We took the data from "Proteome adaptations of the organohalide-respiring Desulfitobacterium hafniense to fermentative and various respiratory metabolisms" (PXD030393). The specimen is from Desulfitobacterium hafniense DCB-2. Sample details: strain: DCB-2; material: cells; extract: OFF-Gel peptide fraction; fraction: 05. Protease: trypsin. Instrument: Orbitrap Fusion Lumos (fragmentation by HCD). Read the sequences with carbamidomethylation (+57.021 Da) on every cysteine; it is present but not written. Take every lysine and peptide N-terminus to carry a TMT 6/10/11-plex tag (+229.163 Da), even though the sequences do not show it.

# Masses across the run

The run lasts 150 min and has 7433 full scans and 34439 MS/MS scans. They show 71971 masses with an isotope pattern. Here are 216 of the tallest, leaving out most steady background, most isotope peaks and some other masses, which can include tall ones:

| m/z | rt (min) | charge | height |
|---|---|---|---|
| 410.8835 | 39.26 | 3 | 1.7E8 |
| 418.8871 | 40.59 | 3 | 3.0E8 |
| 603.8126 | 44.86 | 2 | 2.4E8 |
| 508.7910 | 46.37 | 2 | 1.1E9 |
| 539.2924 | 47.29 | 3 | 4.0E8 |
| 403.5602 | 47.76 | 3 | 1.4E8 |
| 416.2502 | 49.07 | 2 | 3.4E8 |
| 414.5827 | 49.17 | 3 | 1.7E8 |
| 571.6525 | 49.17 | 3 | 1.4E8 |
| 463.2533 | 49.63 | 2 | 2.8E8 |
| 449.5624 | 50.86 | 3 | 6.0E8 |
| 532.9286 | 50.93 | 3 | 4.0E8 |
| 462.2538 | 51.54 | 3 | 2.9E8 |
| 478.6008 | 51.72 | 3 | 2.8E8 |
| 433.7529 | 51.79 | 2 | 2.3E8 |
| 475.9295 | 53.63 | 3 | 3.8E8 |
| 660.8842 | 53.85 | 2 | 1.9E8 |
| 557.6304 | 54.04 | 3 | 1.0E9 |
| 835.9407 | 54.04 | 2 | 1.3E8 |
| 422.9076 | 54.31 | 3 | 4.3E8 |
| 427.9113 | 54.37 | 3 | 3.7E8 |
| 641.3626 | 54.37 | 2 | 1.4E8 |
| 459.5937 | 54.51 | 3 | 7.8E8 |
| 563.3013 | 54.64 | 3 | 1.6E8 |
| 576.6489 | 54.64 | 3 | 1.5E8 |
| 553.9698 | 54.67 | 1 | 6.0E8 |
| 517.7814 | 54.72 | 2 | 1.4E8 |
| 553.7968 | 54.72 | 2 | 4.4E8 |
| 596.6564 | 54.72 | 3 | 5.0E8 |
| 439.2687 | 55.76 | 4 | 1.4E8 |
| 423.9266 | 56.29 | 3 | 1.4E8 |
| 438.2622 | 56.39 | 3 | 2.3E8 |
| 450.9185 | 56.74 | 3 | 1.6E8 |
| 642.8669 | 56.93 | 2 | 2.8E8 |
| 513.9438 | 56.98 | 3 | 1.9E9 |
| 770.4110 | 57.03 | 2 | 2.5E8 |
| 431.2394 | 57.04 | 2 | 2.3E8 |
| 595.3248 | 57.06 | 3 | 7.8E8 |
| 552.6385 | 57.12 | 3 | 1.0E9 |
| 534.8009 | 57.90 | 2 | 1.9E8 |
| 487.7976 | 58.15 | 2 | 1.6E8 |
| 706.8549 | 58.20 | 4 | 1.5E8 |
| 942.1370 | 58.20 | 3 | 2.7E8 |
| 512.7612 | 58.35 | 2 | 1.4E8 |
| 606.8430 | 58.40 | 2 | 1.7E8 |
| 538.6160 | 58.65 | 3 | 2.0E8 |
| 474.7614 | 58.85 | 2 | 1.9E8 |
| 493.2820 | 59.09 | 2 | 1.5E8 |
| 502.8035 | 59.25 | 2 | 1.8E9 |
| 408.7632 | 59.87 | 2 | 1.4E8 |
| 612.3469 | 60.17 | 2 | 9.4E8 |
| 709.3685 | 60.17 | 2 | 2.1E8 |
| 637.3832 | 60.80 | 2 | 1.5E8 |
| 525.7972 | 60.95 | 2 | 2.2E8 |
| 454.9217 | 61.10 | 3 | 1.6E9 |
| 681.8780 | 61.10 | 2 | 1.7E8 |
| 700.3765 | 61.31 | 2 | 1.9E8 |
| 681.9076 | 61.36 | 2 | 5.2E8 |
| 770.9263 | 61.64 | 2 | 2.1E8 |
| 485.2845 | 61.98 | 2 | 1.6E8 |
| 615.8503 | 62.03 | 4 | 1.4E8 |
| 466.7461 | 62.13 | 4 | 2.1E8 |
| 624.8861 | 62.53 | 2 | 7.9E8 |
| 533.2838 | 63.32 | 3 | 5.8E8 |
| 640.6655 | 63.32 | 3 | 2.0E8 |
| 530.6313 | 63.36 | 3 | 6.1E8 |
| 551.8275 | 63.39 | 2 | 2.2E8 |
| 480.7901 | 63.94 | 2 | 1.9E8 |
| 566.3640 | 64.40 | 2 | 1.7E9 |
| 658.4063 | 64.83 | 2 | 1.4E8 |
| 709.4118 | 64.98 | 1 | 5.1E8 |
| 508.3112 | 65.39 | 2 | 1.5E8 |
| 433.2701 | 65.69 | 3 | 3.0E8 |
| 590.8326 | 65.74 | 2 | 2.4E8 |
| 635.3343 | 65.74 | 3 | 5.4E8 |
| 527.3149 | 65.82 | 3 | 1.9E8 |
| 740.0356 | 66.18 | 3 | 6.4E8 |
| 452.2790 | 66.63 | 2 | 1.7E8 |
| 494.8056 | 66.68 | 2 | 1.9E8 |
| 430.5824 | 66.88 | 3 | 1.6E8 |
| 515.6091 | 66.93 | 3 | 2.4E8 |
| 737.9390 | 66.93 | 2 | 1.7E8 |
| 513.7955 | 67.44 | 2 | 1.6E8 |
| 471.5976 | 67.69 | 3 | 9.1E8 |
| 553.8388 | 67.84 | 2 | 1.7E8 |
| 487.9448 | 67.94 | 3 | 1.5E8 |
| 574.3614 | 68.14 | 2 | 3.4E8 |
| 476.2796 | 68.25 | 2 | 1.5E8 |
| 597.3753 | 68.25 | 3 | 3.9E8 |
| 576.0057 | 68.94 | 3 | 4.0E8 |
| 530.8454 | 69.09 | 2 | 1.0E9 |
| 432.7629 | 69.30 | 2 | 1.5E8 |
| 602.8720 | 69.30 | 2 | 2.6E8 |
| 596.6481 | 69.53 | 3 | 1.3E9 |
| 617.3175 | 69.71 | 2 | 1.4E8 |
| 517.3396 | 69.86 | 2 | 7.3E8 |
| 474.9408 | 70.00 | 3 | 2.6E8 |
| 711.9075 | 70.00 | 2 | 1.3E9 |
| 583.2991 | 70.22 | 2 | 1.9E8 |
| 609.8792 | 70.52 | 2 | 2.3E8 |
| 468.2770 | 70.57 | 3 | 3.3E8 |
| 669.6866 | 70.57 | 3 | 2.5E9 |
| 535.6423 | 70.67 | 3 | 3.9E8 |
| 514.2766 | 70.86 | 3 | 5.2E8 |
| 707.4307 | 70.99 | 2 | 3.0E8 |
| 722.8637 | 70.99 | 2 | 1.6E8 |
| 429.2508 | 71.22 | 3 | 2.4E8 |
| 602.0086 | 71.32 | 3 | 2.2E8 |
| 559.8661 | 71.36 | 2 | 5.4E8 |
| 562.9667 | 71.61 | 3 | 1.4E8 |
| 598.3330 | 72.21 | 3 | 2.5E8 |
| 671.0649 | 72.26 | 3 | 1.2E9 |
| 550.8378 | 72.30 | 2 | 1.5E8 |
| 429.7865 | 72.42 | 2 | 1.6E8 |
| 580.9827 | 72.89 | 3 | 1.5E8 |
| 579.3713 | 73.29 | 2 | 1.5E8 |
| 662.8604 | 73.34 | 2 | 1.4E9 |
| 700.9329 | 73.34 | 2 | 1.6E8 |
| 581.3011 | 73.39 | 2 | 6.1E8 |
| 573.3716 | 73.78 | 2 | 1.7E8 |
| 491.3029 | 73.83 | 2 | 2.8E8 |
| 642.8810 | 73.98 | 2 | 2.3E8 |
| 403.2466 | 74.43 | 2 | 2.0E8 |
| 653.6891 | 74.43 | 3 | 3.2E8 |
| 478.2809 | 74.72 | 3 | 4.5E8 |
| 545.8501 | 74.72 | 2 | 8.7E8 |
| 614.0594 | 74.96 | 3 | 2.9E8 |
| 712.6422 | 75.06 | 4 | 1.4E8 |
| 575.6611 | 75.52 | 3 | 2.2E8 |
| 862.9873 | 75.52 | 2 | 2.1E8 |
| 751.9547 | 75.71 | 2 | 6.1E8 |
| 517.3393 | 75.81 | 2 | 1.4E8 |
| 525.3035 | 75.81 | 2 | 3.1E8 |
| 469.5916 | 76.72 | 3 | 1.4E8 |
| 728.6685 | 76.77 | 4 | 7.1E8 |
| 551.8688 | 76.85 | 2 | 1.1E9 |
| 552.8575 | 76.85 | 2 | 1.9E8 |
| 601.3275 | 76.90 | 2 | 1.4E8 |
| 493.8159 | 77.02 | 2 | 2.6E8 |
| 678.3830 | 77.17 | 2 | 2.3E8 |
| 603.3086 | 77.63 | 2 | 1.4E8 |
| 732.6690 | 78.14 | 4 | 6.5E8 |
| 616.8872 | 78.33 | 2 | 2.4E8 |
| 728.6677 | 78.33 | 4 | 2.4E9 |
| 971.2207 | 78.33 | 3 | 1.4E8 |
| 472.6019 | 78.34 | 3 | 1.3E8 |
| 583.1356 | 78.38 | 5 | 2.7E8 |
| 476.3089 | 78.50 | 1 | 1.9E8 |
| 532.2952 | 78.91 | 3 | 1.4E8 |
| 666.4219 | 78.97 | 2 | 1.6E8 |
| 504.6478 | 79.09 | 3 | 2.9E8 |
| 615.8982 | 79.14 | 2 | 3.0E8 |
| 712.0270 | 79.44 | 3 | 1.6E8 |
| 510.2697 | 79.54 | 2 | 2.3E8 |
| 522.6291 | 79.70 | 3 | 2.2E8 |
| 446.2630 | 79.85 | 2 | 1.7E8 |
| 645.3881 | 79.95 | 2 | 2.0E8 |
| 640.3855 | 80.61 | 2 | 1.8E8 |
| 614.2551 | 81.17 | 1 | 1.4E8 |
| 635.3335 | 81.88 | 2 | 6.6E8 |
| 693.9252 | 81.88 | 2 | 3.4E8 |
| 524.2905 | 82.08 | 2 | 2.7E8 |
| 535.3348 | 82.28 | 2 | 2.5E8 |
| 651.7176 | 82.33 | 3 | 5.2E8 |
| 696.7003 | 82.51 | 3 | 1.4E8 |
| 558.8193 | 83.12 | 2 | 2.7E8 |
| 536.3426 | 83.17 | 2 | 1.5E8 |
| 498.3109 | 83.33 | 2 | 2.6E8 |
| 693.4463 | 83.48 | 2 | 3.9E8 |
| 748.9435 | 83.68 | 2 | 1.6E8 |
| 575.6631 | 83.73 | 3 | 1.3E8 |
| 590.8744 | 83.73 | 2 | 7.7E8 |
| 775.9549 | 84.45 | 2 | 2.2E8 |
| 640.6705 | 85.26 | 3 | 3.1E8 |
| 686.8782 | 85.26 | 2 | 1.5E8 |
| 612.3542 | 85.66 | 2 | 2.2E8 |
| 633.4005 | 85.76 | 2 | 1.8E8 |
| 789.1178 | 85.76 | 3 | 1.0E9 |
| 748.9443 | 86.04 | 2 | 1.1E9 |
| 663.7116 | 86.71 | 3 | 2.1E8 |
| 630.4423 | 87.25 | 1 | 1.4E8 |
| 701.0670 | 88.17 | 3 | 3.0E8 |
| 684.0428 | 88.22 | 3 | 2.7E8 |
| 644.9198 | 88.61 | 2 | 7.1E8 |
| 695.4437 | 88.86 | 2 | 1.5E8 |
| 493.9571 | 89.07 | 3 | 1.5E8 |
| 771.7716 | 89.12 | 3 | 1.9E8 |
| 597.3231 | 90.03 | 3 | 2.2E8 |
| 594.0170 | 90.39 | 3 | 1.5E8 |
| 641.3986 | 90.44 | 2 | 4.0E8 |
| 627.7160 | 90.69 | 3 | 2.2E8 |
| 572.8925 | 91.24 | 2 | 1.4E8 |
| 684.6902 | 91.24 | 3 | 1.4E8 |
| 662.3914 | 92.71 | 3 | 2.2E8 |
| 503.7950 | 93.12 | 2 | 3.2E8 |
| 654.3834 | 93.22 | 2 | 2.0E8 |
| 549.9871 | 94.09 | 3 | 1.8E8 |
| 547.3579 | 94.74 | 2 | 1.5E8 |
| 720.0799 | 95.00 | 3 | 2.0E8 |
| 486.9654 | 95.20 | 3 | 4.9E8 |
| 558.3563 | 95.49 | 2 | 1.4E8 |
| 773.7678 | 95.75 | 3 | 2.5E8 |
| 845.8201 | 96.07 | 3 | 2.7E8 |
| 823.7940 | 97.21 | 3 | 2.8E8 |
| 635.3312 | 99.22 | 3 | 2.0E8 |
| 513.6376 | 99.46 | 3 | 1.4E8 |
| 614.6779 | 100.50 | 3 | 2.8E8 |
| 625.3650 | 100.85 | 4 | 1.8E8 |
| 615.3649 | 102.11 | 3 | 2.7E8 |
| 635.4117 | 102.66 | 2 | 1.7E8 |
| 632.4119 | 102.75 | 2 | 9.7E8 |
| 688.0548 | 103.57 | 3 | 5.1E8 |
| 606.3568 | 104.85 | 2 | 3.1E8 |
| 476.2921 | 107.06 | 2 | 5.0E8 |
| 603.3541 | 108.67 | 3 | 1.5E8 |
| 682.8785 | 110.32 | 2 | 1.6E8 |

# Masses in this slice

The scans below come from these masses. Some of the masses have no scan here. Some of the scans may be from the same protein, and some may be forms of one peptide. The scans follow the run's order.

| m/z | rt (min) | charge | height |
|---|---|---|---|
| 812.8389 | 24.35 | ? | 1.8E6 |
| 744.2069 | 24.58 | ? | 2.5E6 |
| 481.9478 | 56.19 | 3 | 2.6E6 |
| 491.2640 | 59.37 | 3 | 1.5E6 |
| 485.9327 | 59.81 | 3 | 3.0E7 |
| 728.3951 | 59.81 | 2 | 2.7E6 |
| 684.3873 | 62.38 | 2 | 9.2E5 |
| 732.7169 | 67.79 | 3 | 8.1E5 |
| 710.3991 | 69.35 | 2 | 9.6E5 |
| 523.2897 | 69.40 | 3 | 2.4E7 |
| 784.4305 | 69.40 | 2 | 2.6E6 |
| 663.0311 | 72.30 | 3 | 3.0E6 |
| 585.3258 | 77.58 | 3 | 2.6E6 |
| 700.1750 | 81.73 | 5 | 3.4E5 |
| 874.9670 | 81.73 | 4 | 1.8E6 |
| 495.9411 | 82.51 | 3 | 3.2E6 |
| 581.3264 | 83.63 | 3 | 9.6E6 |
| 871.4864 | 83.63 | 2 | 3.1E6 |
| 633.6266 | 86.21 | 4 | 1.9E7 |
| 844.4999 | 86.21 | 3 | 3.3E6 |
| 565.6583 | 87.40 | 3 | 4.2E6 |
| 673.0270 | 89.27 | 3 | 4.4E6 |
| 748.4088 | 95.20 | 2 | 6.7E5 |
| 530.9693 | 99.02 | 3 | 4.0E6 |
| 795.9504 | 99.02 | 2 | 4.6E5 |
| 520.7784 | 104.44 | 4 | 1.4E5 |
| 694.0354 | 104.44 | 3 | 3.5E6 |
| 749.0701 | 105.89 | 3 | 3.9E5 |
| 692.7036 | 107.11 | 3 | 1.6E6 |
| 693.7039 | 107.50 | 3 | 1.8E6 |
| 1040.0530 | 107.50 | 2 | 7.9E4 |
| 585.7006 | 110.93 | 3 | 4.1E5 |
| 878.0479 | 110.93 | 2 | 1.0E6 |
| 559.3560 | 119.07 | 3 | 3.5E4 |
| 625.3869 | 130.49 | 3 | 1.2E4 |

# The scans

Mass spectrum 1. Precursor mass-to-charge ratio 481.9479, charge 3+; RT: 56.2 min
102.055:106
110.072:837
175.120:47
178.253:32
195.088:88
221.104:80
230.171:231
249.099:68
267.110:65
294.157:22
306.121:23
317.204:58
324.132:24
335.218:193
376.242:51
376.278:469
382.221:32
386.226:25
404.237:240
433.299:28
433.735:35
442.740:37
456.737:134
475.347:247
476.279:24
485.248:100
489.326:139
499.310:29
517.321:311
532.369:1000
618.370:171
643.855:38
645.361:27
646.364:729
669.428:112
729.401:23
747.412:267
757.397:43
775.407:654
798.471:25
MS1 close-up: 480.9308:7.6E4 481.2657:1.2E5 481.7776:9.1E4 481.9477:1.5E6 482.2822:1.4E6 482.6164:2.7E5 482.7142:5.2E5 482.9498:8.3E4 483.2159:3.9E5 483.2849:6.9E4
Fragment ions:
  376.278 y(1) +K
  475.347 y(2) +V
  532.369 y(3) +G
  669.428 y(4) +H
  335.218 y(4)++
  798.471 y(5) +E
  317.204 b(1) +S
  404.237 b(2) +S
  517.321 b(3) +L
  646.364 b(4) +E
  775.407 b(5) +E
  456.737 b(6)++ +H
  485.248 b(7)++ +G
  386.226 b(2)-H2O
  499.310 b(3)-H2O
  757.397 b(5)-H2O
  376.242 a(2)
  489.326 a(3)
  618.370 a(4)
  747.412 a(5)
  195.088 internal HG
  249.099 internal EH-H2O
  267.110 internal EH
  294.157 internal HGV
  306.121 internal EHG-H2O
  324.132 internal EHG
  102.055 immonium E
  110.072 immonium H
  230.171 tag ion
Potential peptides:
1) SSLEEHGVK	0.99
Source protein: Metallophosphoesterase (Dhaf_1255, B8G197)

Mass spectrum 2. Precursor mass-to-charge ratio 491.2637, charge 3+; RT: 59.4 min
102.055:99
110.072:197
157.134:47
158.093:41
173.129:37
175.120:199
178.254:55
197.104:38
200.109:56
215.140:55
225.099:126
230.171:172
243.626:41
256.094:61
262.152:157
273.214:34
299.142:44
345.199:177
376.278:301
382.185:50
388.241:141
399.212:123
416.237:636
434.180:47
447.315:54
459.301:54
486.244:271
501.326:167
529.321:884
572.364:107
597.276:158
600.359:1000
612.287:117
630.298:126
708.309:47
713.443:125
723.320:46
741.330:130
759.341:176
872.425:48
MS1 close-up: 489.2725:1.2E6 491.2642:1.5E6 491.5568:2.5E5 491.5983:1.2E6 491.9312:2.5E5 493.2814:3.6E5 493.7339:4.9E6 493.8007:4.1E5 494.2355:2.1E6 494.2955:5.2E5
Fragment ions: -
Potential peptides: no peptide assigned

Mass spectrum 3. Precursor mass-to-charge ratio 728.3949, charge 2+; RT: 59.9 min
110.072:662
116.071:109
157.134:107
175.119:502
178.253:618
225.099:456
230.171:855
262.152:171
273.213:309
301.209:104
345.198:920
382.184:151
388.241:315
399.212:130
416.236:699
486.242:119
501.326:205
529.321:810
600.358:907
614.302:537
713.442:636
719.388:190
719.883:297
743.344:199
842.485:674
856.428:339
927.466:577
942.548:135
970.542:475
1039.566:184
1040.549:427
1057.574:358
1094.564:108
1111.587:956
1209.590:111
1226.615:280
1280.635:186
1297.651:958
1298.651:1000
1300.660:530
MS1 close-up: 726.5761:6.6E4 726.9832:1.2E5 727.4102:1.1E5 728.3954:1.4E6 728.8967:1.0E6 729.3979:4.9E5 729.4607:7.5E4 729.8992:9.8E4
Fragment ions:
  175.119 y(1) +R
  262.152 y(2) +S
  399.212 y(3) +H
  486.242 y(4) +S
  614.302 y(5) +Q
  743.344 y(6) +E
  856.428 y(7) +L
  927.466 y(8) +A
  1040.549 y(9) +L
  1111.587 y(10) +A
  345.198 b(1) +D
  416.236 b(2) +A
  529.321 b(3) +L
  600.358 b(4) +A
  713.442 b(5) +L
  842.485 b(6) +E
  970.542 b(7) +Q
  1057.574 b(8) +S
  382.184 y(3)-NH3
  1094.564 y(10)-NH3
  1039.566 b(8)-H2O
  388.241 a(2)
  501.326 a(3)
  942.548 a(7)
  719.388 prec-H2O++
  719.883 prec-NH3++
  225.099 internal SH
  110.072 immonium H
  230.171 tag ion
Potential peptides:
1) DALALEQSHSR	0.99
Source protein: Efflux transporter, RND family, MFP subunit (Dhaf_4678, B8FXS4)

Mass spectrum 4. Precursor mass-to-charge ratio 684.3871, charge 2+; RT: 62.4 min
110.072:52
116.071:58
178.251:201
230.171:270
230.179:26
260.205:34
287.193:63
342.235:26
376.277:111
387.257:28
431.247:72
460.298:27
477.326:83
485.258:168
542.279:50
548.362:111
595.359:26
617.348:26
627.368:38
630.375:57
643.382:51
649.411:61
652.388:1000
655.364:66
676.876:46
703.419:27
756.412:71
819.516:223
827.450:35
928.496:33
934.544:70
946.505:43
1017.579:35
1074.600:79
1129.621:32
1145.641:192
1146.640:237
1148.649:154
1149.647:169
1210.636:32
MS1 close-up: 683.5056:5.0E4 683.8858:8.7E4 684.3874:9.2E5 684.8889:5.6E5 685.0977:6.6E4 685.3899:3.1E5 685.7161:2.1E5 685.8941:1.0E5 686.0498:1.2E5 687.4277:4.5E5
Fragment ions:
  376.277 y(1) +K
  477.326 y(2) +T
  548.362 y(3) +A
  649.411 y(4) +T
  819.516 y(6) +GL
  934.544 y(7) +D
  287.193 b(1) +G
  460.298 y(2)-NH3
  1017.579 y(8)-CH4SO
  485.258 b(3)-CH4SO
  542.279 b(4)-CH4SO
  655.364 b(5)-CH4SO
  756.412 b(6)-CH4SO
  827.450 b(7)-CH4SO
  928.496 b(8)-CH4SO
  652.388 prec-CH4SO++
  230.171 tag ion
Potential peptides:
1) GM[+15.9949]DGLTATK	0.99
Source protein: Stage 0 sporulation protein A homolog (Dhaf_1205, B8G148)

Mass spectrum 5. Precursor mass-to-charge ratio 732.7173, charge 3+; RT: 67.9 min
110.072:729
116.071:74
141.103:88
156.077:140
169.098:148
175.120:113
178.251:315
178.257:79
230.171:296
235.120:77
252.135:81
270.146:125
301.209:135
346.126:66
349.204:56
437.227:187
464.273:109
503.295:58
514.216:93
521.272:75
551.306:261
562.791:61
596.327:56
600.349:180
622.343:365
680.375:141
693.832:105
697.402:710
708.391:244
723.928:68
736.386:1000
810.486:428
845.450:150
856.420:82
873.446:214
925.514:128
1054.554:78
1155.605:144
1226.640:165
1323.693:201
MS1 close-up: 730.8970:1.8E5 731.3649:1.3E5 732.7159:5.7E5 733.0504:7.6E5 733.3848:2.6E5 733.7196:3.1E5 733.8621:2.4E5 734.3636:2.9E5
Fragment ions:
  175.120 y(1) +R
  503.295 y(5)
  600.349 y(6) +P
  697.402 y(7) +P
  349.204 y(7)++
  810.486 y(8) +L
  925.514 y(9) +D
  1054.554 y(10) +E
  1155.605 y(11) +T
  1226.640 y(12) +A
  1323.693 y(13) +P
  301.209 b(1) +A
  464.273 b(2) +Y
  551.306 b(3) +S
  622.343 b(4) +A
  736.386 b(5) +N
  873.446 b(6) +H
  437.227 b(6)++
  521.272 b(8)++ +PA
  693.832 b(11)++ +TED
  680.375 y(7)-NH3
  856.420 b(6)-NH3
  562.791 b(9)-H2O++
  708.391 a(5)
  845.450 a(6)
  141.103 internal PA-CO
  169.098 internal PA
  235.120 internal HP
  252.135 internal PAT-H2O
  270.146 internal PAT
  346.126 internal TED
  514.216 internal PATED
  110.072 immonium H
  230.171 tag ion
Potential peptides:
1) AYSANHPATEDLPPATVGR	0.99
Source protein: Uncharacterized protein (Dhaf_3279, B8G2E7)

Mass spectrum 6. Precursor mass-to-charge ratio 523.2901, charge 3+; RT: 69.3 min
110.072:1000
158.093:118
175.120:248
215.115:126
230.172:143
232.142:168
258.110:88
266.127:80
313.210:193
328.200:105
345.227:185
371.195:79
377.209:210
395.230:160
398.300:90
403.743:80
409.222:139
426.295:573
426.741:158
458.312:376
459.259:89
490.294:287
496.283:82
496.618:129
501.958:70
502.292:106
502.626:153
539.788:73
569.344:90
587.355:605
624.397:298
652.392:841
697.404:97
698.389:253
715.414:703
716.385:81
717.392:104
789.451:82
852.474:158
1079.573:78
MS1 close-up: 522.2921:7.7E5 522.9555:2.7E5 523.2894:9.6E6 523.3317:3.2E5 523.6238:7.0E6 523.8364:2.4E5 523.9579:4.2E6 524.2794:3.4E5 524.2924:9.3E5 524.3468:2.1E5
Fragment ions:
  175.120 y(1) +R
  232.142 y(2) +G
  345.227 y(3) +L
  458.312 y(4) +L
  587.355 y(5) +E
  715.414 y(6) +Q
  852.474 y(7) +H
  426.741 y(7)++
  539.788 y(9)++ +PE
  377.209 b(1) +M[+15.9949]
  490.294 b(2) +L
  716.385 b(4) +PE
  158.093 y(1)-NH3
  215.115 y(2)-NH3
  328.200 y(3)-NH3
  569.344 y(5)-H2O
  697.404 y(6)-H2O
  698.389 y(6)-NH3
  426.295 b(2)-CH4SO
  652.392 b(4)-CH4SO
  789.451 b(5)-CH4SO
  501.958 prec-CH4SO+++
  258.110 internal QE
  266.127 internal HQ
  371.195 internal QEL
  110.072 immonium H
  230.172 tag ion
  502.292 prec-CH4SO+++ iso1
  502.626 prec-CH4SO+++ iso2
Potential peptides:
1) M[+15.9949]LPEHQELLGR	0.99
Source protein: Ribosomal RNA small subunit methyltransferase G (rsmG, Q24MA0)

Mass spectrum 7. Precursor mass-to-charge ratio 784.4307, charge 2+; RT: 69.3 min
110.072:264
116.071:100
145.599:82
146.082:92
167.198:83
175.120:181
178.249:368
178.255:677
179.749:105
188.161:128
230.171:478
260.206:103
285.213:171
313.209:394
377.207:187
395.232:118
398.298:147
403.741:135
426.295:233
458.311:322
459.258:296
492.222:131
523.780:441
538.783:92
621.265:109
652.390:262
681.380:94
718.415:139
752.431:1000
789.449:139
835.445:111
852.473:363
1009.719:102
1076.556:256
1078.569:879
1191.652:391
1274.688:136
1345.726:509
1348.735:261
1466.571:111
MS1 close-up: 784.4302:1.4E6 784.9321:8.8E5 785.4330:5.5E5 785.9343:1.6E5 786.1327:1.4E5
Same neutral mass as scan 6, in a different charge state and at about the same time. Shared peaks include that scan's b(1), y(1), y(4) and y(7).
Fragment ions:
  175.120 y(1) +R
  458.311 y(4) +LLG
  852.473 y(7) +HQE
  1078.569 y(9) +PE
  1191.652 y(10) +L
  377.207 b(1) +M[+15.9949]
  426.295 b(2)-CH4SO
  652.390 b(4)-CH4SO
  789.449 b(5)-CH4SO
  835.445 b(5)-H2O
  752.431 prec-CH4SO++
  492.222 internal PEHQ
  621.265 internal PEHQE
  110.072 immonium H
  230.171 tag ion
Potential peptides:
1) M[+15.9949]LPEHQELLGR	0.99
Source protein: Ribosomal RNA small subunit methyltransferase G (rsmG, Q24MA0)

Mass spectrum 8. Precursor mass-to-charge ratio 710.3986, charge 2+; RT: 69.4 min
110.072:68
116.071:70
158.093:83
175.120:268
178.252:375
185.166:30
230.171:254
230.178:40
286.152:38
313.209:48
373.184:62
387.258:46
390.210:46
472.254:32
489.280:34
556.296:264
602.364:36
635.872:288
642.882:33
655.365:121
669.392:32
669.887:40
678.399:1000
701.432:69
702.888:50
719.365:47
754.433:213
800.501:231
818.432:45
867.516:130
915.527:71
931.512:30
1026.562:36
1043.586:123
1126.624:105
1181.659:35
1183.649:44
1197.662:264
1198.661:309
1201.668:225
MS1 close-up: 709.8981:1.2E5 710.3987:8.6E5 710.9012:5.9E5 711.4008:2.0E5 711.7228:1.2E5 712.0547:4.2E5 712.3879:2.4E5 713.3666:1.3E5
Fragment ions:
  175.120 y(1) +R
  390.210 y(4) +SGA
  489.280 y(5) +V
  602.364 y(6) +I
  701.432 y(7) +V
  800.501 y(8) +V
  915.527 y(9) +D
  1043.586 y(10) +Q
  719.365 b(4)
  818.432 b(5) +V
  931.512 b(6) +I
  158.093 y(1)-NH3
  286.152 y(3)-NH3
  373.184 y(4)-NH3
  472.254 y(5)-NH3
  1026.562 y(10)-NH3
  556.296 b(3)-CH4SO
  655.365 b(4)-CH4SO
  754.433 b(5)-CH4SO
  867.516 b(6)-CH4SO
  678.399 prec-CH4SO++
  230.171 tag ion
Potential peptides:
1) M[+15.9949]QDVVIVSGAR	0.99
Source protein: Acetyl-CoA acetyltransferase (Dhaf_3545, B8FQA2)

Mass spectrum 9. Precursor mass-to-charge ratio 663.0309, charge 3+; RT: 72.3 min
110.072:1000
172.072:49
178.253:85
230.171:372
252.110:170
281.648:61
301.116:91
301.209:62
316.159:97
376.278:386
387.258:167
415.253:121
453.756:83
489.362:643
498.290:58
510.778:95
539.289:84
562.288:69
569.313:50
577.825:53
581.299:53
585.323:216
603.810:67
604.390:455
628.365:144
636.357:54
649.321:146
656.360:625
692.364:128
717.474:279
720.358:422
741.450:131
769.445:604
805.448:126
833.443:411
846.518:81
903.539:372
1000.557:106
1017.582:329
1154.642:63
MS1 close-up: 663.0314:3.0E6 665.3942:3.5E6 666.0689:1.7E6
Fragment ions:
  376.278 y(1) +K
  489.362 y(2) +L
  604.390 y(3) +D
  717.474 y(4) +I
  846.518 y(5) +E
  903.539 y(6) +G
  1017.582 y(7) +N
  1154.642 y(8) +H
  577.825 y(8)++
  301.209 b(1) +A
  415.253 b(2) +N
  562.288 b(3) +M[+15.9949]
  649.321 b(4) +S
  720.358 b(5) +A
  833.443 b(6) +L
  1000.557 y(7)-NH3
  569.313 y(8)-NH3++
  498.290 b(3)-CH4SO
  585.323 b(4)-CH4SO
  656.360 b(5)-CH4SO
  769.445 b(6)-CH4SO
  387.258 a(2)
  692.364 a(5)
  805.448 a(6)
  172.072 internal NG
  252.110 internal HN
  301.116 internal NGE
  110.072 immonium H
  230.171 tag ion
Potential peptides:
1) ANM[+15.9949]SALHNGEIDLK	0.99
Source protein: Anti-sigma-W factor RsiW (Dhaf_2249, B8FSR9)

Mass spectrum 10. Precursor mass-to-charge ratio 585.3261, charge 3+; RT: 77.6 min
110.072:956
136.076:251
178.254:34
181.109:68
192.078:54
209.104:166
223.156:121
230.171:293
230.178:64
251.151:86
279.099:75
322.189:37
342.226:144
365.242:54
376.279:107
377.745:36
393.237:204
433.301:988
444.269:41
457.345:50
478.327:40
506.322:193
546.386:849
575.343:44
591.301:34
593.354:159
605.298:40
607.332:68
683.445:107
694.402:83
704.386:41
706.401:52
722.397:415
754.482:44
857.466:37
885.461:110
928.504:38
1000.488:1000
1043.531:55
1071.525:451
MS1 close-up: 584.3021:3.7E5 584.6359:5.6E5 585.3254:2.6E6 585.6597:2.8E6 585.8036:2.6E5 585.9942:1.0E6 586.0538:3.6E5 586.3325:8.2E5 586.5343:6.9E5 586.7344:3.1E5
Fragment ions:
  376.279 y(1) +K
  433.301 y(2) +G
  546.386 y(3) +L
  683.445 y(4) +H
  342.226 y(4)++
  754.482 y(5) +A
  377.745 y(5)++
  393.237 b(1) +Y
  506.322 b(2) +I
  593.354 b(3) +S
  722.397 b(4) +E
  885.461 b(5) +Y
  1000.488 b(6) +D
  1071.525 b(7) +A
  575.343 b(3)-H2O
  704.386 b(4)-H2O
  365.242 a(1)
  478.327 a(2)
  694.402 a(4)
  857.466 a(5)
  1043.531 a(7)
  181.109 internal AH-CO
  209.104 internal AH
  223.156 internal HL-CO
  251.151 internal HL
  279.099 internal YD
  322.189 internal AHL
  110.072 immonium H
  136.076 immonium Y
  230.171 tag ion
Potential peptides:
1) YISEYDAHLGK	0.99
Source protein: 3-hydroxyacyl-CoA dehydrogenase NAD-binding (Dhaf_4532, B8FWN5)

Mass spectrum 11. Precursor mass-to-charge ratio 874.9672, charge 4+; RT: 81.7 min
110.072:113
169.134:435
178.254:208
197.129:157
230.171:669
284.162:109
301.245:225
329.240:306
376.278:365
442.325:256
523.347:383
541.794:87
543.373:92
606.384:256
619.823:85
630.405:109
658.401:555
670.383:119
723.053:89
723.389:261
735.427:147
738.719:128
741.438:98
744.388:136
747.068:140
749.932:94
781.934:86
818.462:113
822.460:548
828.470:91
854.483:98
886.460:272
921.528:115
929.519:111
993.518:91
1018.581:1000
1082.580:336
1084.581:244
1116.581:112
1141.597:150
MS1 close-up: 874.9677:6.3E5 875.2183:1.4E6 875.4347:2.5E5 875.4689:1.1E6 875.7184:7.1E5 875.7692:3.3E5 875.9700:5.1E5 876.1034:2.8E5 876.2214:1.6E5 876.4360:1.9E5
Fragment ions:
  376.278 y(1) +K
  523.347 y(2) +F
  670.383 y(3) +M[+15.9949]
  886.460 y(5) +SE
  1082.580 y(7) +PV
  541.794 y(7)++
  329.240 b(1) +V
  442.325 b(2) +I
  543.373 b(3) +T
  658.401 b(4) +D
  993.518 b(7) +M[+15.9949]ST
  781.934 b(10)++ +PDK
  744.388 b(17)+++
  606.384 y(3)-CH4SO
  735.427 y(4)-CH4SO
  822.460 y(5)-CH4SO
  921.528 y(6)-CH4SO
  1018.581 y(7)-CH4SO
  741.438 b(5)-CH4SO
  828.470 b(6)-CH4SO
  929.519 b(7)-CH4SO
  1141.597 b(9)-CH4SO
  301.245 a(1)
  630.405 a(4)
  284.162 internal PVS
  110.072 immonium H
  230.171 tag ion
Potential peptides:
1) VITDM[+15.9949]STPDKHATGTSNAIPVSEM[+15.9949]FK	0.90
Source protein: ABC transporter substrate-binding protein (Dhaf_1947, B8FR72)

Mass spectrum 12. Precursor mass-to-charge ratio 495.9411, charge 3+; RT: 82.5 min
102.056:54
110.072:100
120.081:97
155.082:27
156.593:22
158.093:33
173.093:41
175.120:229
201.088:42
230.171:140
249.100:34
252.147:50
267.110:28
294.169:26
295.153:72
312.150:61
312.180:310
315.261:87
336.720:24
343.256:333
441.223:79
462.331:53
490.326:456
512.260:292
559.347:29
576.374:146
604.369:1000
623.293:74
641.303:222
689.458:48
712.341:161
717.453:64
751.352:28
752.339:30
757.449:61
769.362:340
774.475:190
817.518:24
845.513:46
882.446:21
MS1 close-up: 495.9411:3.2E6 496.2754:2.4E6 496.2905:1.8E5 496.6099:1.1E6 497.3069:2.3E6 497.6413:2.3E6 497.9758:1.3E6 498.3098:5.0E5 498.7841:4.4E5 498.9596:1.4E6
Fragment ions:
  175.120 y(1) +R
  312.180 y(2) +H
  156.593 y(2)++
  441.223 y(3) +E
  512.260 y(4) +A
  641.303 y(5) +E
  712.341 y(6) +A
  769.362 y(7) +G
  882.446 y(8) +L
  343.256 b(1) +L
  490.326 b(2) +F
  604.369 b(3) +N
  717.453 b(4) +L
  774.475 b(5) +G
  845.513 b(6) +A
  158.093 y(1)-NH3
  294.169 y(2)-H2O
  295.153 y(2)-NH3
  623.293 y(5)-H2O
  312.150 y(5)-H2O++
  751.352 y(7)-H2O
  752.339 y(7)-NH3
  757.449 b(5)-NH3
  315.261 a(1)
  462.331 a(2)
  576.374 a(3)
  689.458 a(4)
  817.518 a(6)
  173.093 internal AE-CO
  201.088 internal AE
  249.100 internal EH-H2O
  267.110 internal EH
  102.056 immonium E
  110.072 immonium H
  120.081 immonium F
  230.171 tag ion
Potential peptides:
1) LFNLGAEAEHR	0.99
Source protein: Ribosomal RNA small subunit methyltransferase G (rsmG, Q24MA0)

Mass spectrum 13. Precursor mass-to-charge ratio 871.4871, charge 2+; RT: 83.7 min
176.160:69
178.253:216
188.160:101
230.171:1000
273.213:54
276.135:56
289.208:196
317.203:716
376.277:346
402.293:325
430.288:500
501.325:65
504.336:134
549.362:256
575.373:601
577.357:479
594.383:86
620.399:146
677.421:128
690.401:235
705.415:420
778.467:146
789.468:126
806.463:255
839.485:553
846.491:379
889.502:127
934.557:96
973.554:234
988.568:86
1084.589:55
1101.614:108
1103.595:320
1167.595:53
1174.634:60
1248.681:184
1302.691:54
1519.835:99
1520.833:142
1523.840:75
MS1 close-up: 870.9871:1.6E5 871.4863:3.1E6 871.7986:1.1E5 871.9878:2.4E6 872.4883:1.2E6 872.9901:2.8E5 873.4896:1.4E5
Fragment ions:
  376.277 y(1) +K
  504.336 y(2) +Q
  575.373 y(3) +A
  690.401 y(4) +D
  789.468 y(5) +V
  317.203 b(1) +S
  430.288 b(2) +I
  577.357 b(3) +F
  705.415 b(4) +Q
  806.463 b(5) +T
  1167.595 b(8) +M[+15.9949]VD
  973.554 y(7)-CH4SO
  1101.614 y(8)-CH4SO
  1248.681 y(9)-CH4SO
  889.502 b(6)-CH4SO
  988.568 b(7)-CH4SO
  1103.595 b(8)-CH4SO
  1174.634 b(9)-CH4SO
  1302.691 b(10)-CH4SO
  289.208 a(1)
  402.293 a(2)
  549.362 a(3)
  677.421 a(4)
  778.467 a(5)
  839.485 prec-CH4SO++
  276.135 internal FQ
  230.171 tag ion
Potential peptides:
1) SIFQTM[+15.9949]VDAQK	0.99
Source protein: ABC transporter substrate-binding protein (Dhaf_1947, B8FR72)

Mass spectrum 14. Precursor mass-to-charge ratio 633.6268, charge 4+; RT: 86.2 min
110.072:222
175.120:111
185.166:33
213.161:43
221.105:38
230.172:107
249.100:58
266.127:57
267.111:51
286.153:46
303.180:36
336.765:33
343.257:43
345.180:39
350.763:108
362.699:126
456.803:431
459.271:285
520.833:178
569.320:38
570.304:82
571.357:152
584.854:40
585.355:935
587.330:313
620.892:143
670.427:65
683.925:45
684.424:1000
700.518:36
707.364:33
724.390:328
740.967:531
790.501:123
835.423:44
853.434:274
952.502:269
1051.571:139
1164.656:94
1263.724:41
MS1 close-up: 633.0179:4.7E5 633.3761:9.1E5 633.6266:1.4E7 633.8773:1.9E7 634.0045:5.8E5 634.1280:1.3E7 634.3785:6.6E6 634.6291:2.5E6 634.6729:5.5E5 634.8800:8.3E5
Fragment ions:
  175.120 y(1) +R
  303.180 y(2) +Q
  459.271 y(4) +GV
  587.330 y(5) +Q
  724.390 y(6) +H
  362.699 y(6)++
  853.434 y(7) +E
  952.502 y(8) +V
  1051.571 y(9) +V
  1164.656 y(10) +L
  1263.724 y(11) +V
  343.257 b(1) +I
  700.518 b(2) +K
  350.763 b(2)++
  456.803 b(4)++ +PD
  520.833 b(5)++ +Q
  585.355 b(6)++ +E
  684.424 b(8)++ +VV
  740.967 b(9)++ +L
  790.501 b(10)++ +V
  286.153 y(2)-NH3
  570.304 y(5)-NH3
  707.364 y(6)-NH3
  835.423 y(7)-H2O
  185.166 internal VL-CO
  213.161 internal VL
  249.100 internal EH-H2O
  266.127 internal HQ
  267.111 internal EH
  110.072 immonium H
  230.172 tag ion
Potential peptides:
1) IKPDQEVVLVVEHQGVQR	0.99
Source protein: Zinc metalloprotease (Dhaf_3701, B8FR30)

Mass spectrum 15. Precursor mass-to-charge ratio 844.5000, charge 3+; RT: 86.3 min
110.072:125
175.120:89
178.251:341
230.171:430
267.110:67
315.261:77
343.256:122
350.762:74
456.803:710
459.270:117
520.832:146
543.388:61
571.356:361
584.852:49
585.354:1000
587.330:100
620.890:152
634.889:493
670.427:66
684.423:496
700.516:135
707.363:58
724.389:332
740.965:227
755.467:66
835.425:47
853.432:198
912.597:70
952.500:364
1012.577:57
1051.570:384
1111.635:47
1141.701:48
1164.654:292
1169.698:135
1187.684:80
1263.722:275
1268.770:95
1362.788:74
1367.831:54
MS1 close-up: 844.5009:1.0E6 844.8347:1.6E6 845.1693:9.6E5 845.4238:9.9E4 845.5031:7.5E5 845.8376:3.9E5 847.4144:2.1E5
Same neutral mass as scan 14, in a different charge state and at about the same time. Recurring here: that scan's y(4), y(5), y(6), y(7), y(8), y(9), y(10) and y(11).
Fragment ions:
  175.120 y(1) +R
  459.270 y(4) +GVQ
  587.330 y(5) +Q
  724.389 y(6) +H
  853.432 y(7) +E
  952.500 y(8) +V
  1051.570 y(9) +V
  1164.654 y(10) +L
  1263.722 y(11) +V
  1362.788 y(12) +V
  343.256 b(1) +I
  700.516 b(2) +K
  350.762 b(2)++
  912.597 b(4) +PD
  456.803 b(4)++
  520.832 b(5)++ +Q
  1169.698 b(6) +E
  585.354 b(6)++
  1268.770 b(7) +V
  634.889 b(7)++
  1367.831 b(8) +V
  684.423 b(8)++
  740.965 b(9)++ +L
  707.363 y(6)-NH3
  835.425 y(7)-H2O
  315.261 a(1)
  1141.701 a(6)
  267.110 internal EH
  110.072 immonium H
  230.171 tag ion
Potential peptides:
1) IKPDQEVVLVVEHQGVQR	0.99
Source protein: Zinc metalloprotease (Dhaf_3701, B8FR30)

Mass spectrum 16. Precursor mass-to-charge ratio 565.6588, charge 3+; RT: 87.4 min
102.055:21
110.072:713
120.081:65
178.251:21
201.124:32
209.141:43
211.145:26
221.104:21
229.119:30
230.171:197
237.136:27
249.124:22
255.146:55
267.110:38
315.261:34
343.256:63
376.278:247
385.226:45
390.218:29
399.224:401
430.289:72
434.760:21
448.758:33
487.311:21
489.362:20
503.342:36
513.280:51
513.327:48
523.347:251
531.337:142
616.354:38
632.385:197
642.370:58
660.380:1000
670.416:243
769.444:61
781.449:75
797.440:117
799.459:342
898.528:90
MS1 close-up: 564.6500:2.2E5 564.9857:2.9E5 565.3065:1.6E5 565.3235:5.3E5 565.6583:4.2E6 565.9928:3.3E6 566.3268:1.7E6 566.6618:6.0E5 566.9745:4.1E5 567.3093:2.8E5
Fragment ions:
  376.278 y(1) +K
  523.347 y(2) +F
  670.416 y(3) +F
  799.459 y(4) +E
  898.528 y(5) +V
  343.256 b(1) +L
  430.289 b(2) +S
  531.337 b(3) +T
  660.380 b(4) +E
  797.440 b(5) +H
  399.224 b(5)++
  448.758 b(6)++ +V
  513.280 b(7)++ +E
  781.449 y(4)-H2O
  513.327 b(3)-H2O
  642.370 b(4)-H2O
  390.218 b(5)-H2O++
  315.261 a(1)
  503.342 a(3)
  632.385 a(4)
  769.444 a(5)
  201.124 internal VE-CO
  209.141 internal HV-CO
  229.119 internal VE
  237.136 internal HV
  267.110 internal EH
  102.055 immonium E
  110.072 immonium H
  120.081 immonium F
  230.171 tag ion
Potential peptides:
1) LSTEHVEFFK	0.99
Source protein: Putative transcriptional regulator, PucR family (Dhaf_1109, B8FZU5)

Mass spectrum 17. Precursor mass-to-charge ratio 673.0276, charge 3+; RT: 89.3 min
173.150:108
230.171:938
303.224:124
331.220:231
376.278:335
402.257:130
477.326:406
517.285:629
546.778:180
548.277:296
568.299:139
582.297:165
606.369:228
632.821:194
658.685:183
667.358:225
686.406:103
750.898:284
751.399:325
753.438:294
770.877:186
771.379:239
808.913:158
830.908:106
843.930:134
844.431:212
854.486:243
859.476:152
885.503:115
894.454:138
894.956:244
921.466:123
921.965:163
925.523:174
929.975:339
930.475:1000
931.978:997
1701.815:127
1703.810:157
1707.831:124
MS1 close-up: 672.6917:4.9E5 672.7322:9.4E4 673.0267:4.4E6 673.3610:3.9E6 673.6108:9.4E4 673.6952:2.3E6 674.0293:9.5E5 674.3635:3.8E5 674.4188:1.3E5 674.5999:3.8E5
Fragment ions: -
Potential peptides: unidentified

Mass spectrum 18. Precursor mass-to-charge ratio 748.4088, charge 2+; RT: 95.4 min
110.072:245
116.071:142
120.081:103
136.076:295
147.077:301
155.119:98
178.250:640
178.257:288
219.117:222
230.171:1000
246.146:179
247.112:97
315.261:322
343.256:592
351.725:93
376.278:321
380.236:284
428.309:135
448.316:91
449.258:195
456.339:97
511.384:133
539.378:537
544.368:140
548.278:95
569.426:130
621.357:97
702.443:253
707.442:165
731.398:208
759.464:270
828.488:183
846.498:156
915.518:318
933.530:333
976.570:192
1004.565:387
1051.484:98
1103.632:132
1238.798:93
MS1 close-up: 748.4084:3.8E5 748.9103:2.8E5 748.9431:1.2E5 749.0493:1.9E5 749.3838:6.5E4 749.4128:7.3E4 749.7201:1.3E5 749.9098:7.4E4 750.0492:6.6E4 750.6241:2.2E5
Fragment ions:
  147.077 y(1) +Q
  246.146 y(2) +V
  343.256 b(1) +L
  539.378 b(3) +PV
  702.443 b(4) +Y
  759.464 b(5) +G
  846.498 b(6) +S
  933.530 b(7) +S
  1004.565 b(8) +A
  1103.632 b(9) +V
  828.488 b(6)-H2O
  915.518 b(7)-H2O
  315.261 a(1)
  511.384 a(3)
  976.570 a(8)
  219.117 internal VM[+15.9949]-CO
  247.112 internal VM[+15.9949]
  136.076 immonium Y
  230.171 tag ion
Potential peptides:
1) LPVYGSSAVM[+15.9949]VQ	0.99
Source protein: ABC transporter substrate-binding protein (Dhaf_1947, B8FR72)

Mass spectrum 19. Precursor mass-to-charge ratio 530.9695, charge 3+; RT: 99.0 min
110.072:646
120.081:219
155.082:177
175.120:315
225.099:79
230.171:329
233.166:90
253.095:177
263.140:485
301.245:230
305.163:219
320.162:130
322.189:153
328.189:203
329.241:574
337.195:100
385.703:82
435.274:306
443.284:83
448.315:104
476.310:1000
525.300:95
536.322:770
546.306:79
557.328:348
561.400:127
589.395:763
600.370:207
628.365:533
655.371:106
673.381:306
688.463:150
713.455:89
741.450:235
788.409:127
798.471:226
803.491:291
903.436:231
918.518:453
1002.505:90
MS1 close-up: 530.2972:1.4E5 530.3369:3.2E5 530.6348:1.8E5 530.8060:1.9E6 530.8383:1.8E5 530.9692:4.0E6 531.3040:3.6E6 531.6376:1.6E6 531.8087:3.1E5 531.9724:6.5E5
Fragment ions:
  175.120 y(1) +R
  322.189 y(2) +F
  435.274 y(3) +I
  536.322 y(4) +T
  673.381 y(5) +H
  337.195 y(5)++
  788.409 y(6) +D
  903.436 y(7) +D
  1002.505 y(8) +V
  329.241 b(1) +V
  476.310 b(2) +F
  589.395 b(3) +L
  688.463 b(4) +V
  803.491 b(5) +D
  918.518 b(6) +D
  305.163 y(2)-NH3
  655.371 y(5)-H2O
  328.189 y(5)-H2O++
  385.703 y(6)-H2O++
  301.245 a(1)
  448.315 a(2)
  561.400 a(3)
  225.099 internal DH-CO
  253.095 internal DH
  110.072 immonium H
  120.081 immonium F
  230.171 tag ion
Potential peptides:
1) VFLVDDHTIFR	0.99
Source protein: Stage 0 sporulation protein A homolog (Dhaf_1205, B8G148)

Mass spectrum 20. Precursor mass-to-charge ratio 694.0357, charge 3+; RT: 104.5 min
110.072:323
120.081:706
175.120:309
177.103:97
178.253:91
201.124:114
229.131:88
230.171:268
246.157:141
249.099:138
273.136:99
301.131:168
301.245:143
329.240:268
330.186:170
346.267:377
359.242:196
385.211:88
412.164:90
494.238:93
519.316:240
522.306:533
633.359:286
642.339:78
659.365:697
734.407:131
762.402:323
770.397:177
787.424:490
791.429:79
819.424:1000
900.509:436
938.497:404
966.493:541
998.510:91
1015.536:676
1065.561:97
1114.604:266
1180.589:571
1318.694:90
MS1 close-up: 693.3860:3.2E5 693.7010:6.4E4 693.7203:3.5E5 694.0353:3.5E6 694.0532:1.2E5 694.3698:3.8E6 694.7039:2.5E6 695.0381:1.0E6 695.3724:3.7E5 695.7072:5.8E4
Fragment ions:
  175.120 y(1) +R
  246.157 y(2) +A
  359.242 y(3) +I
  522.306 y(4) +Y
  659.365 y(5) +H
  330.186 y(5)++
  787.424 y(6) +Q
  900.509 y(7) +I
  1015.536 y(8) +D
  1114.604 y(9) +V
  1318.694 y(11) +GF
  329.240 b(1) +V
  519.316 b(2) +W[+3.9949]
  633.359 b(3) +N
  762.402 b(4) +E
  819.424 b(5) +G
  966.493 b(6) +F
  1065.561 b(7) +V
  1180.589 b(8) +D
  229.131 y(2)-NH3
  642.339 y(5)-NH3
  770.397 y(6)-NH3
  998.510 y(8)-NH3
  301.245 a(1)
  734.407 a(4)
  791.429 a(5)
  938.497 a(6)
  273.136 internal HY-CO
  301.131 internal HY
  494.238 internal DIQH
  110.072 immonium H
  120.081 immonium F
  230.171 tag ion
Potential peptides:
1) VW[+3.9949]NEGFVDIQHYIAR	0.90
Source protein: Prokaryotic membrane lipoprotein lipid attachment site profile (Dhaf_2969, B8FYR9)

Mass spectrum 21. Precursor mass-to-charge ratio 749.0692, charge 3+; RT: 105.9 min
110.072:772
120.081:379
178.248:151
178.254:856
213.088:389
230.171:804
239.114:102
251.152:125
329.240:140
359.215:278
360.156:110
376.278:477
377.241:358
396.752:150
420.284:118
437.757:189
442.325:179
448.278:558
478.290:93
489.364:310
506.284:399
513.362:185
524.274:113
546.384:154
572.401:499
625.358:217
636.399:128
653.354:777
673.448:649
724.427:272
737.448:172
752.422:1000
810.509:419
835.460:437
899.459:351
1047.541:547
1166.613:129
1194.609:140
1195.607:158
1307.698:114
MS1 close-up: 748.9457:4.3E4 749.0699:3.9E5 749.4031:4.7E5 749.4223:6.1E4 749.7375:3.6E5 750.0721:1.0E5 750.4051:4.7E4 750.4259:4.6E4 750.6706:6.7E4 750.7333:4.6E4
Fragment ions:
  376.278 y(1) +K
  489.364 y(2) +I
  636.399 y(3) +M[+15.9949]
  737.448 y(4) +T
  437.757 y(5)++ +H
  359.215 b(1) +E
  506.284 b(2) +F
  653.354 b(3) +F
  752.422 b(4) +V
  899.459 b(5) +M[+15.9949]
  572.401 y(3)-CH4SO
  673.448 y(4)-CH4SO
  810.509 y(5)-CH4SO
  835.460 b(5)-CH4SO
  1047.541 b(7)-CH4SO
  1194.609 b(8)-CH4SO
  1307.698 b(9)-CH4SO
  478.290 a(2)
  625.358 a(3)
  724.427 a(4)
  213.088 internal PD
  239.114 internal HT
  251.152 internal IH
  360.156 internal PDF
  110.072 immonium H
  120.081 immonium F
  230.171 tag ion
  1195.607 b(8)-CH4SO iso1
Potential peptides:
1) EFFVM[+15.9949]PDFIHTM[+15.9949]IK	0.99
Source protein: 3-hydroxyacyl-CoA dehydrogenase NAD-binding (Dhaf_4532, B8FWN5)

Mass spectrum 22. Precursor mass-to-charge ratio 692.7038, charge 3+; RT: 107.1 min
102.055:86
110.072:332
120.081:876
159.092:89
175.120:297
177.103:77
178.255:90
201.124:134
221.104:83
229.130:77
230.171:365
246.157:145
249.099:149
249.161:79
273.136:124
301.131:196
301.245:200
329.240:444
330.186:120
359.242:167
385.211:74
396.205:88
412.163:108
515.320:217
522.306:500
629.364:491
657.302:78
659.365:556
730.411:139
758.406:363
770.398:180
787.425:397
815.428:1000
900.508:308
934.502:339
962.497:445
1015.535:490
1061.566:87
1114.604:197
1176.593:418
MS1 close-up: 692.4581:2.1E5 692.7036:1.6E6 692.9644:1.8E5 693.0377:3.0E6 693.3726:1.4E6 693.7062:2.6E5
Against scan 20, this peptide measures about 4.00 Da lighter. The peaks in common include that scan's y(3), y(4), y(5), y(5)++, y(6), y(7), y(8) and y(9). Moved by the same mass: that scan's b(2) to 515.320, b(3) to 629.364, b(4) to 758.406, b(5) to 815.428, b(6) to 962.497.
Fragment ions:
  175.120 y(1) +R
  246.157 y(2) +A
  359.242 y(3) +I
  522.306 y(4) +Y
  659.365 y(5) +H
  330.186 y(5)++
  787.425 y(6) +Q
  900.508 y(7) +I
  1015.535 y(8) +D
  1114.604 y(9) +V
  329.240 b(1) +V
  515.320 b(2) +W
  629.364 b(3) +N
  758.406 b(4) +E
  815.428 b(5) +G
  962.497 b(6) +F
  1061.566 b(7) +V
  1176.593 b(8) +D
  229.130 y(2)-NH3
  770.398 y(6)-NH3
  301.245 a(1)
  730.411 a(4)
  934.502 a(6)
  273.136 internal WN-CO
  301.131 internal WN
  102.055 immonium E
  110.072 immonium H
  120.081 immonium F
  159.092 immonium W
  230.171 tag ion
Potential peptides:
1) VWNEGFVDIQHYIAR	0.99
Source protein: Prokaryotic membrane lipoprotein lipid attachment site profile (Dhaf_2969, B8FYR9)

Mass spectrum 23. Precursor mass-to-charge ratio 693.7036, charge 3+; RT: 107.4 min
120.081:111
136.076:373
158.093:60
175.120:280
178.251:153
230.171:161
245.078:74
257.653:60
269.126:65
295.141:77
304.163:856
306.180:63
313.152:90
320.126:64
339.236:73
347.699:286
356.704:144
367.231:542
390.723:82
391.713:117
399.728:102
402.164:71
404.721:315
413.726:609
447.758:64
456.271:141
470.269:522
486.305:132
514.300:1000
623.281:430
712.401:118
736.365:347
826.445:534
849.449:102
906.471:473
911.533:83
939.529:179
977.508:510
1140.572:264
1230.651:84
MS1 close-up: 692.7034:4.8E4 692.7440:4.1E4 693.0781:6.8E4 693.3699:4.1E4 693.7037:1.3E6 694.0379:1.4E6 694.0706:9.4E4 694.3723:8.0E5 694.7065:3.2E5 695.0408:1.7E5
Fragment ions:
  175.120 y(1) +R
  304.163 y(2) +E
  623.281 y(5) +GFD
  736.365 y(6) +L
  849.449 y(7) +I
  906.471 y(8) +G
  977.508 y(9) +A
  1140.572 y(10) +Y
  367.231 b(1) +H
  514.300 b(2) +F
  257.653 b(2)++
  306.180 b(3)++ +P
  712.401 b(4) +T
  356.704 b(4)++
  826.445 b(5) +N
  413.726 b(5)++
  939.529 b(6) +L
  470.269 b(6)++
  1230.651 b(9) +YAG
  158.093 y(1)-NH3
  402.164 y(3)-NH3
  347.699 b(4)-H2O++
  404.721 b(5)-H2O++
  339.236 a(1)
  486.305 a(2)
  911.533 a(6)
  245.078 internal DE
  295.141 internal PTN-H2O
  313.152 internal PTN
  320.126 internal GFD
  120.081 immonium F
  136.076 immonium Y
  230.171 tag ion
Potential peptides:
1) HFPTNLYAGILGFDER	0.99
Source protein: LemA family protein (Dhaf_0874, B8FX51)

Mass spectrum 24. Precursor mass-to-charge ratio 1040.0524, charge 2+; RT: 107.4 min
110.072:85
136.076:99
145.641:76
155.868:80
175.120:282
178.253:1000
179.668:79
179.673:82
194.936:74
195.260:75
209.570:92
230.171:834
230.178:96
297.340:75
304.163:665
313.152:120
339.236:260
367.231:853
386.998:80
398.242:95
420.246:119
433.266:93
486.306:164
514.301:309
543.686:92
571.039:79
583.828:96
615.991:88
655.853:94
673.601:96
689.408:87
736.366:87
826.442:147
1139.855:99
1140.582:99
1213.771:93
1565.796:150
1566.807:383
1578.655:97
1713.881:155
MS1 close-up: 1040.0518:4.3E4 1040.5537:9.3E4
Same neutral mass as scan 23, in a different charge state and at about the same time. Recurring here: scan 23's b(1), b(2), b(5), y(1), y(2), y(6) and y(10).
Fragment ions:
  175.120 y(1) +R
  304.163 y(2) +E
  736.366 y(6)
  1140.582 y(10)
  1565.796 y(14)
  367.231 b(1) +H
  514.301 b(2) +F
  826.442 b(5) +PTN
  339.236 a(1)
  486.306 a(2)
  313.152 internal PTN
  110.072 immonium H
  136.076 immonium Y
  230.171 tag ion
Potential peptides:
1) HFPTNLYAGILGFDER	0.90
Source protein: LemA family protein (Dhaf_0874, B8FX51)

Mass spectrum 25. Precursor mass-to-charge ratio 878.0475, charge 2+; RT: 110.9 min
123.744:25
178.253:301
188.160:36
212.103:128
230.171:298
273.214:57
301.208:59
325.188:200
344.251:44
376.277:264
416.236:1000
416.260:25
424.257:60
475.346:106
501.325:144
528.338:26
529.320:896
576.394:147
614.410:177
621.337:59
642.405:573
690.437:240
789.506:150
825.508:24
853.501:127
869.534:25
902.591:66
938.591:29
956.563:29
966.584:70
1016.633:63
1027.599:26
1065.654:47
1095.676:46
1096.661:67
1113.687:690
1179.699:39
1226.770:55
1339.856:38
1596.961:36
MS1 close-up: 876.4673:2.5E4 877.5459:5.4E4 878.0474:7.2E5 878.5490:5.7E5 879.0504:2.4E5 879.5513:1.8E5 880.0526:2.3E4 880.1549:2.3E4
Fragment ions:
  376.277 y(1) +K
  475.346 y(2) +V
  576.394 y(3) +T
  690.437 y(4) +N
  789.506 y(5) +V
  902.591 y(6) +L
  1016.633 y(7) +N
  1113.687 y(8) +P
  1226.770 y(9) +I
  1339.856 y(10) +L
  301.208 b(1) +A
  416.236 b(2) +D
  529.320 b(3) +L
  642.405 b(4) +I
  853.501 b(6) +PN
  966.584 b(7) +L
  1065.654 b(8) +V
  1179.699 b(9) +N
  1095.676 y(8)-H2O
  1096.661 y(8)-NH3
  273.214 a(1)
  501.325 a(3)
  614.410 a(4)
  825.508 a(6)
  938.591 a(7)
  869.534 prec-NH3++
  212.103 internal PN
  325.188 internal IPN
  424.257 internal PNLV
  230.171 tag ion
Potential peptides:
1) ADLIPNLVNTVK	0.99
Source protein: LemA family protein (Dhaf_0874, B8FX51)

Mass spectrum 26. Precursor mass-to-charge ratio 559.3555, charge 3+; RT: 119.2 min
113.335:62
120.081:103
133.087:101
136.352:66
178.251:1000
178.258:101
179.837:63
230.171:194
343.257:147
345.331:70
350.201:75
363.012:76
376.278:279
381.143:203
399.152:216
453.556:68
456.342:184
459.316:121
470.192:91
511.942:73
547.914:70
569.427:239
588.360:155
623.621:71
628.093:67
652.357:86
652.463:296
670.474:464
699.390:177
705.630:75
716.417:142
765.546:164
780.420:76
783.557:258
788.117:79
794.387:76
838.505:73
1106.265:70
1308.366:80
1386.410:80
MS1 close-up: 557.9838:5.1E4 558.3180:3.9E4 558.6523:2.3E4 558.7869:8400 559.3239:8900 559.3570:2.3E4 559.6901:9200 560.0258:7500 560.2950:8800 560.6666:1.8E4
Fragment ions:
  376.278 y(1) +K
  652.357 y(3) +EM[+15.9949]
  780.420 y(4) +Q
  343.257 b(1) +L
  456.342 b(2) +I
  569.427 b(3) +L
  670.474 b(4) +T
  783.557 b(5) +L
  459.316 y(2)-CH4SO
  588.360 y(3)-CH4SO
  716.417 y(4)-CH4SO
  652.463 b(4)-H2O
  765.546 b(5)-H2O
  230.171 tag ion
Potential peptides:
1) LILTLIQEM[+15.9949]K	0.99
Source protein: Acetyl-CoA acetyltransferase (Dhaf_3545, B8FQA2)

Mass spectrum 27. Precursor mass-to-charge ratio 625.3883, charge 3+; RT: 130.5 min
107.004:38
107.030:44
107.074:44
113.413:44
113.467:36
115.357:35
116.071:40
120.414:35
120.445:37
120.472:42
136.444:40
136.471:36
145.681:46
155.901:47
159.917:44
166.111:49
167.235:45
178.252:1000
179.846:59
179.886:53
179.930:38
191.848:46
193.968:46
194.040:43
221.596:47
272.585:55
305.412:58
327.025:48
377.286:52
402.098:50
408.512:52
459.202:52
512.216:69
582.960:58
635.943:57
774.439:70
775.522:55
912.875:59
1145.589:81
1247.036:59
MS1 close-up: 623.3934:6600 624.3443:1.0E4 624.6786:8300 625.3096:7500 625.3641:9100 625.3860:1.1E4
Fragment ions: -
Potential peptides: unassigned

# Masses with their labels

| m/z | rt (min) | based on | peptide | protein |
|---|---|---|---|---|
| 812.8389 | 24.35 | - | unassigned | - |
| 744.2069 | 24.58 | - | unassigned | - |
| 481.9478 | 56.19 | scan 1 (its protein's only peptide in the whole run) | SSLEEHGVK | Metallophosphoesterase (B8G197) (rests on one peptide) |
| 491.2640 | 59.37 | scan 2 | unassigned | - |
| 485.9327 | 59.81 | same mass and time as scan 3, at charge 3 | DALALEQSHSR | Efflux transporter, RND family, MFP subunit (B8FXS4) |
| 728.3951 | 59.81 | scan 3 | DALALEQSHSR | Efflux transporter, RND family, MFP subunit (B8FXS4) |
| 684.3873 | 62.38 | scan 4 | GM[+15.9949]DGLTATK | Stage 0 sporulation protein A homolog (B8G148) |
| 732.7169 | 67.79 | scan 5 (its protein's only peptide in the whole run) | AYSANHPATEDLPPATVGR | Uncharacterized protein (B8G2E7) (rests on one peptide) |
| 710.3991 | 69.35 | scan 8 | M[+15.9949]QDVVIVSGAR | Acetyl-CoA acetyltransferase (B8FQA2) |
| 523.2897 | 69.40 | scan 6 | M[+15.9949]LPEHQELLGR | rsmG |
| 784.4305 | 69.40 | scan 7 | M[+15.9949]LPEHQELLGR | rsmG |
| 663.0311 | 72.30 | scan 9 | ANM[+15.9949]SALHNGEIDLK | Anti-sigma-W factor RsiW (B8FSR9) |
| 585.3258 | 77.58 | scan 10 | YISEYDAHLGK | 3-hydroxyacyl-CoA dehydrogenase NAD-binding (B8FWN5) |
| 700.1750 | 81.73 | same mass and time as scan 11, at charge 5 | VITDM[+15.9949]STPDKHATGTSNAIPVSEM[+15.9949]FK | ABC transporter substrate-binding protein (B8FR72) |
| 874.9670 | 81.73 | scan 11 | VITDM[+15.9949]STPDKHATGTSNAIPVSEM[+15.9949]FK | ABC transporter substrate-binding protein (B8FR72) |
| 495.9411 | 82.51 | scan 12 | LFNLGAEAEHR | rsmG |
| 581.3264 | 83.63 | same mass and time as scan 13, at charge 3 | SIFQTM[+15.9949]VDAQK | ABC transporter substrate-binding protein (B8FR72) |
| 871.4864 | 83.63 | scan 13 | SIFQTM[+15.9949]VDAQK | ABC transporter substrate-binding protein (B8FR72) |
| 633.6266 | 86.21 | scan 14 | IKPDQEVVLVVEHQGVQR | Zinc metalloprotease (B8FR30) |
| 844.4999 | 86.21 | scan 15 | IKPDQEVVLVVEHQGVQR | Zinc metalloprotease (B8FR30) |
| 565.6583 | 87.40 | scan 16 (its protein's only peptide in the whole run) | LSTEHVEFFK | Putative transcriptional regulator, PucR family (B8FZU5) (rests on one peptide) |
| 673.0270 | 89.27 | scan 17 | unassigned | - |
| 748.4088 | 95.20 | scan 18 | LPVYGSSAVM[+15.9949]VQ | ABC transporter substrate-binding protein (B8FR72) |
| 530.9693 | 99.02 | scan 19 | VFLVDDHTIFR | Stage 0 sporulation protein A homolog (B8G148) |
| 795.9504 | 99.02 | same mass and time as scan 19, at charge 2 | VFLVDDHTIFR | Stage 0 sporulation protein A homolog (B8G148) |
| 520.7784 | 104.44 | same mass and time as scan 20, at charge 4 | VW[+3.9949]NEGFVDIQHYIAR | Prokaryotic membrane lipoprotein lipid attachment site profile (B8FYR9) |
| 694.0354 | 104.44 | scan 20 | VW[+3.9949]NEGFVDIQHYIAR | Prokaryotic membrane lipoprotein lipid attachment site profile (B8FYR9) |
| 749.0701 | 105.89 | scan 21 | EFFVM[+15.9949]PDFIHTM[+15.9949]IK | 3-hydroxyacyl-CoA dehydrogenase NAD-binding (B8FWN5) |
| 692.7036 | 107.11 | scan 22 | VWNEGFVDIQHYIAR | Prokaryotic membrane lipoprotein lipid attachment site profile (B8FYR9) |
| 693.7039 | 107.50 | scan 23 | HFPTNLYAGILGFDER | LemA family protein (B8FX51) |
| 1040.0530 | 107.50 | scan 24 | HFPTNLYAGILGFDER | LemA family protein (B8FX51) |
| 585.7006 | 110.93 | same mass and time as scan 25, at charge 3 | ADLIPNLVNTVK | LemA family protein (B8FX51) |
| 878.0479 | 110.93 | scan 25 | ADLIPNLVNTVK | LemA family protein (B8FX51) |
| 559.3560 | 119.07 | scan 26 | LILTLIQEM[+15.9949]K | Acetyl-CoA acetyltransferase (B8FQA2) |
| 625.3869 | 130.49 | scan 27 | unassigned | - |

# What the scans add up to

- Scans 4 and 19: 2 peptides of Stage 0 sporulation protein A homolog (Dhaf_1205, B8G148). These scans cover residues 6-16 and 61-69 of its 212 residues.
- Scans 6, 7 and 12: 2 peptides of Ribosomal RNA small subunit methyltransferase G (rsmG, Q24MA0). These scans cover residues 1-11 and 201-211 of its 239 residues.
- Scans 8 and 26: 2 peptides of Acetyl-CoA acetyltransferase (Dhaf_3545, B8FQA2). These scans cover residues 1-11 and 357-366 of its 393 residues.
- Scans 10 and 21: 2 peptides of 3-hydroxyacyl-CoA dehydrogenase NAD-binding (Dhaf_4532, B8FWN5). These scans cover residues 276-289 and 730-740 of its 795 residues.
- Scans 11, 13 and 18: 3 peptides of ABC transporter substrate-binding protein (Dhaf_1947, B8FR72). These scans cover residues 85-95, 131-156 and 246-257 of its 327 residues.
- Scans 23, 24 and 25: 2 peptides of LemA family protein (Dhaf_0874, B8FX51). These scans cover residues 47-58 and 151-166 of its 185 residues.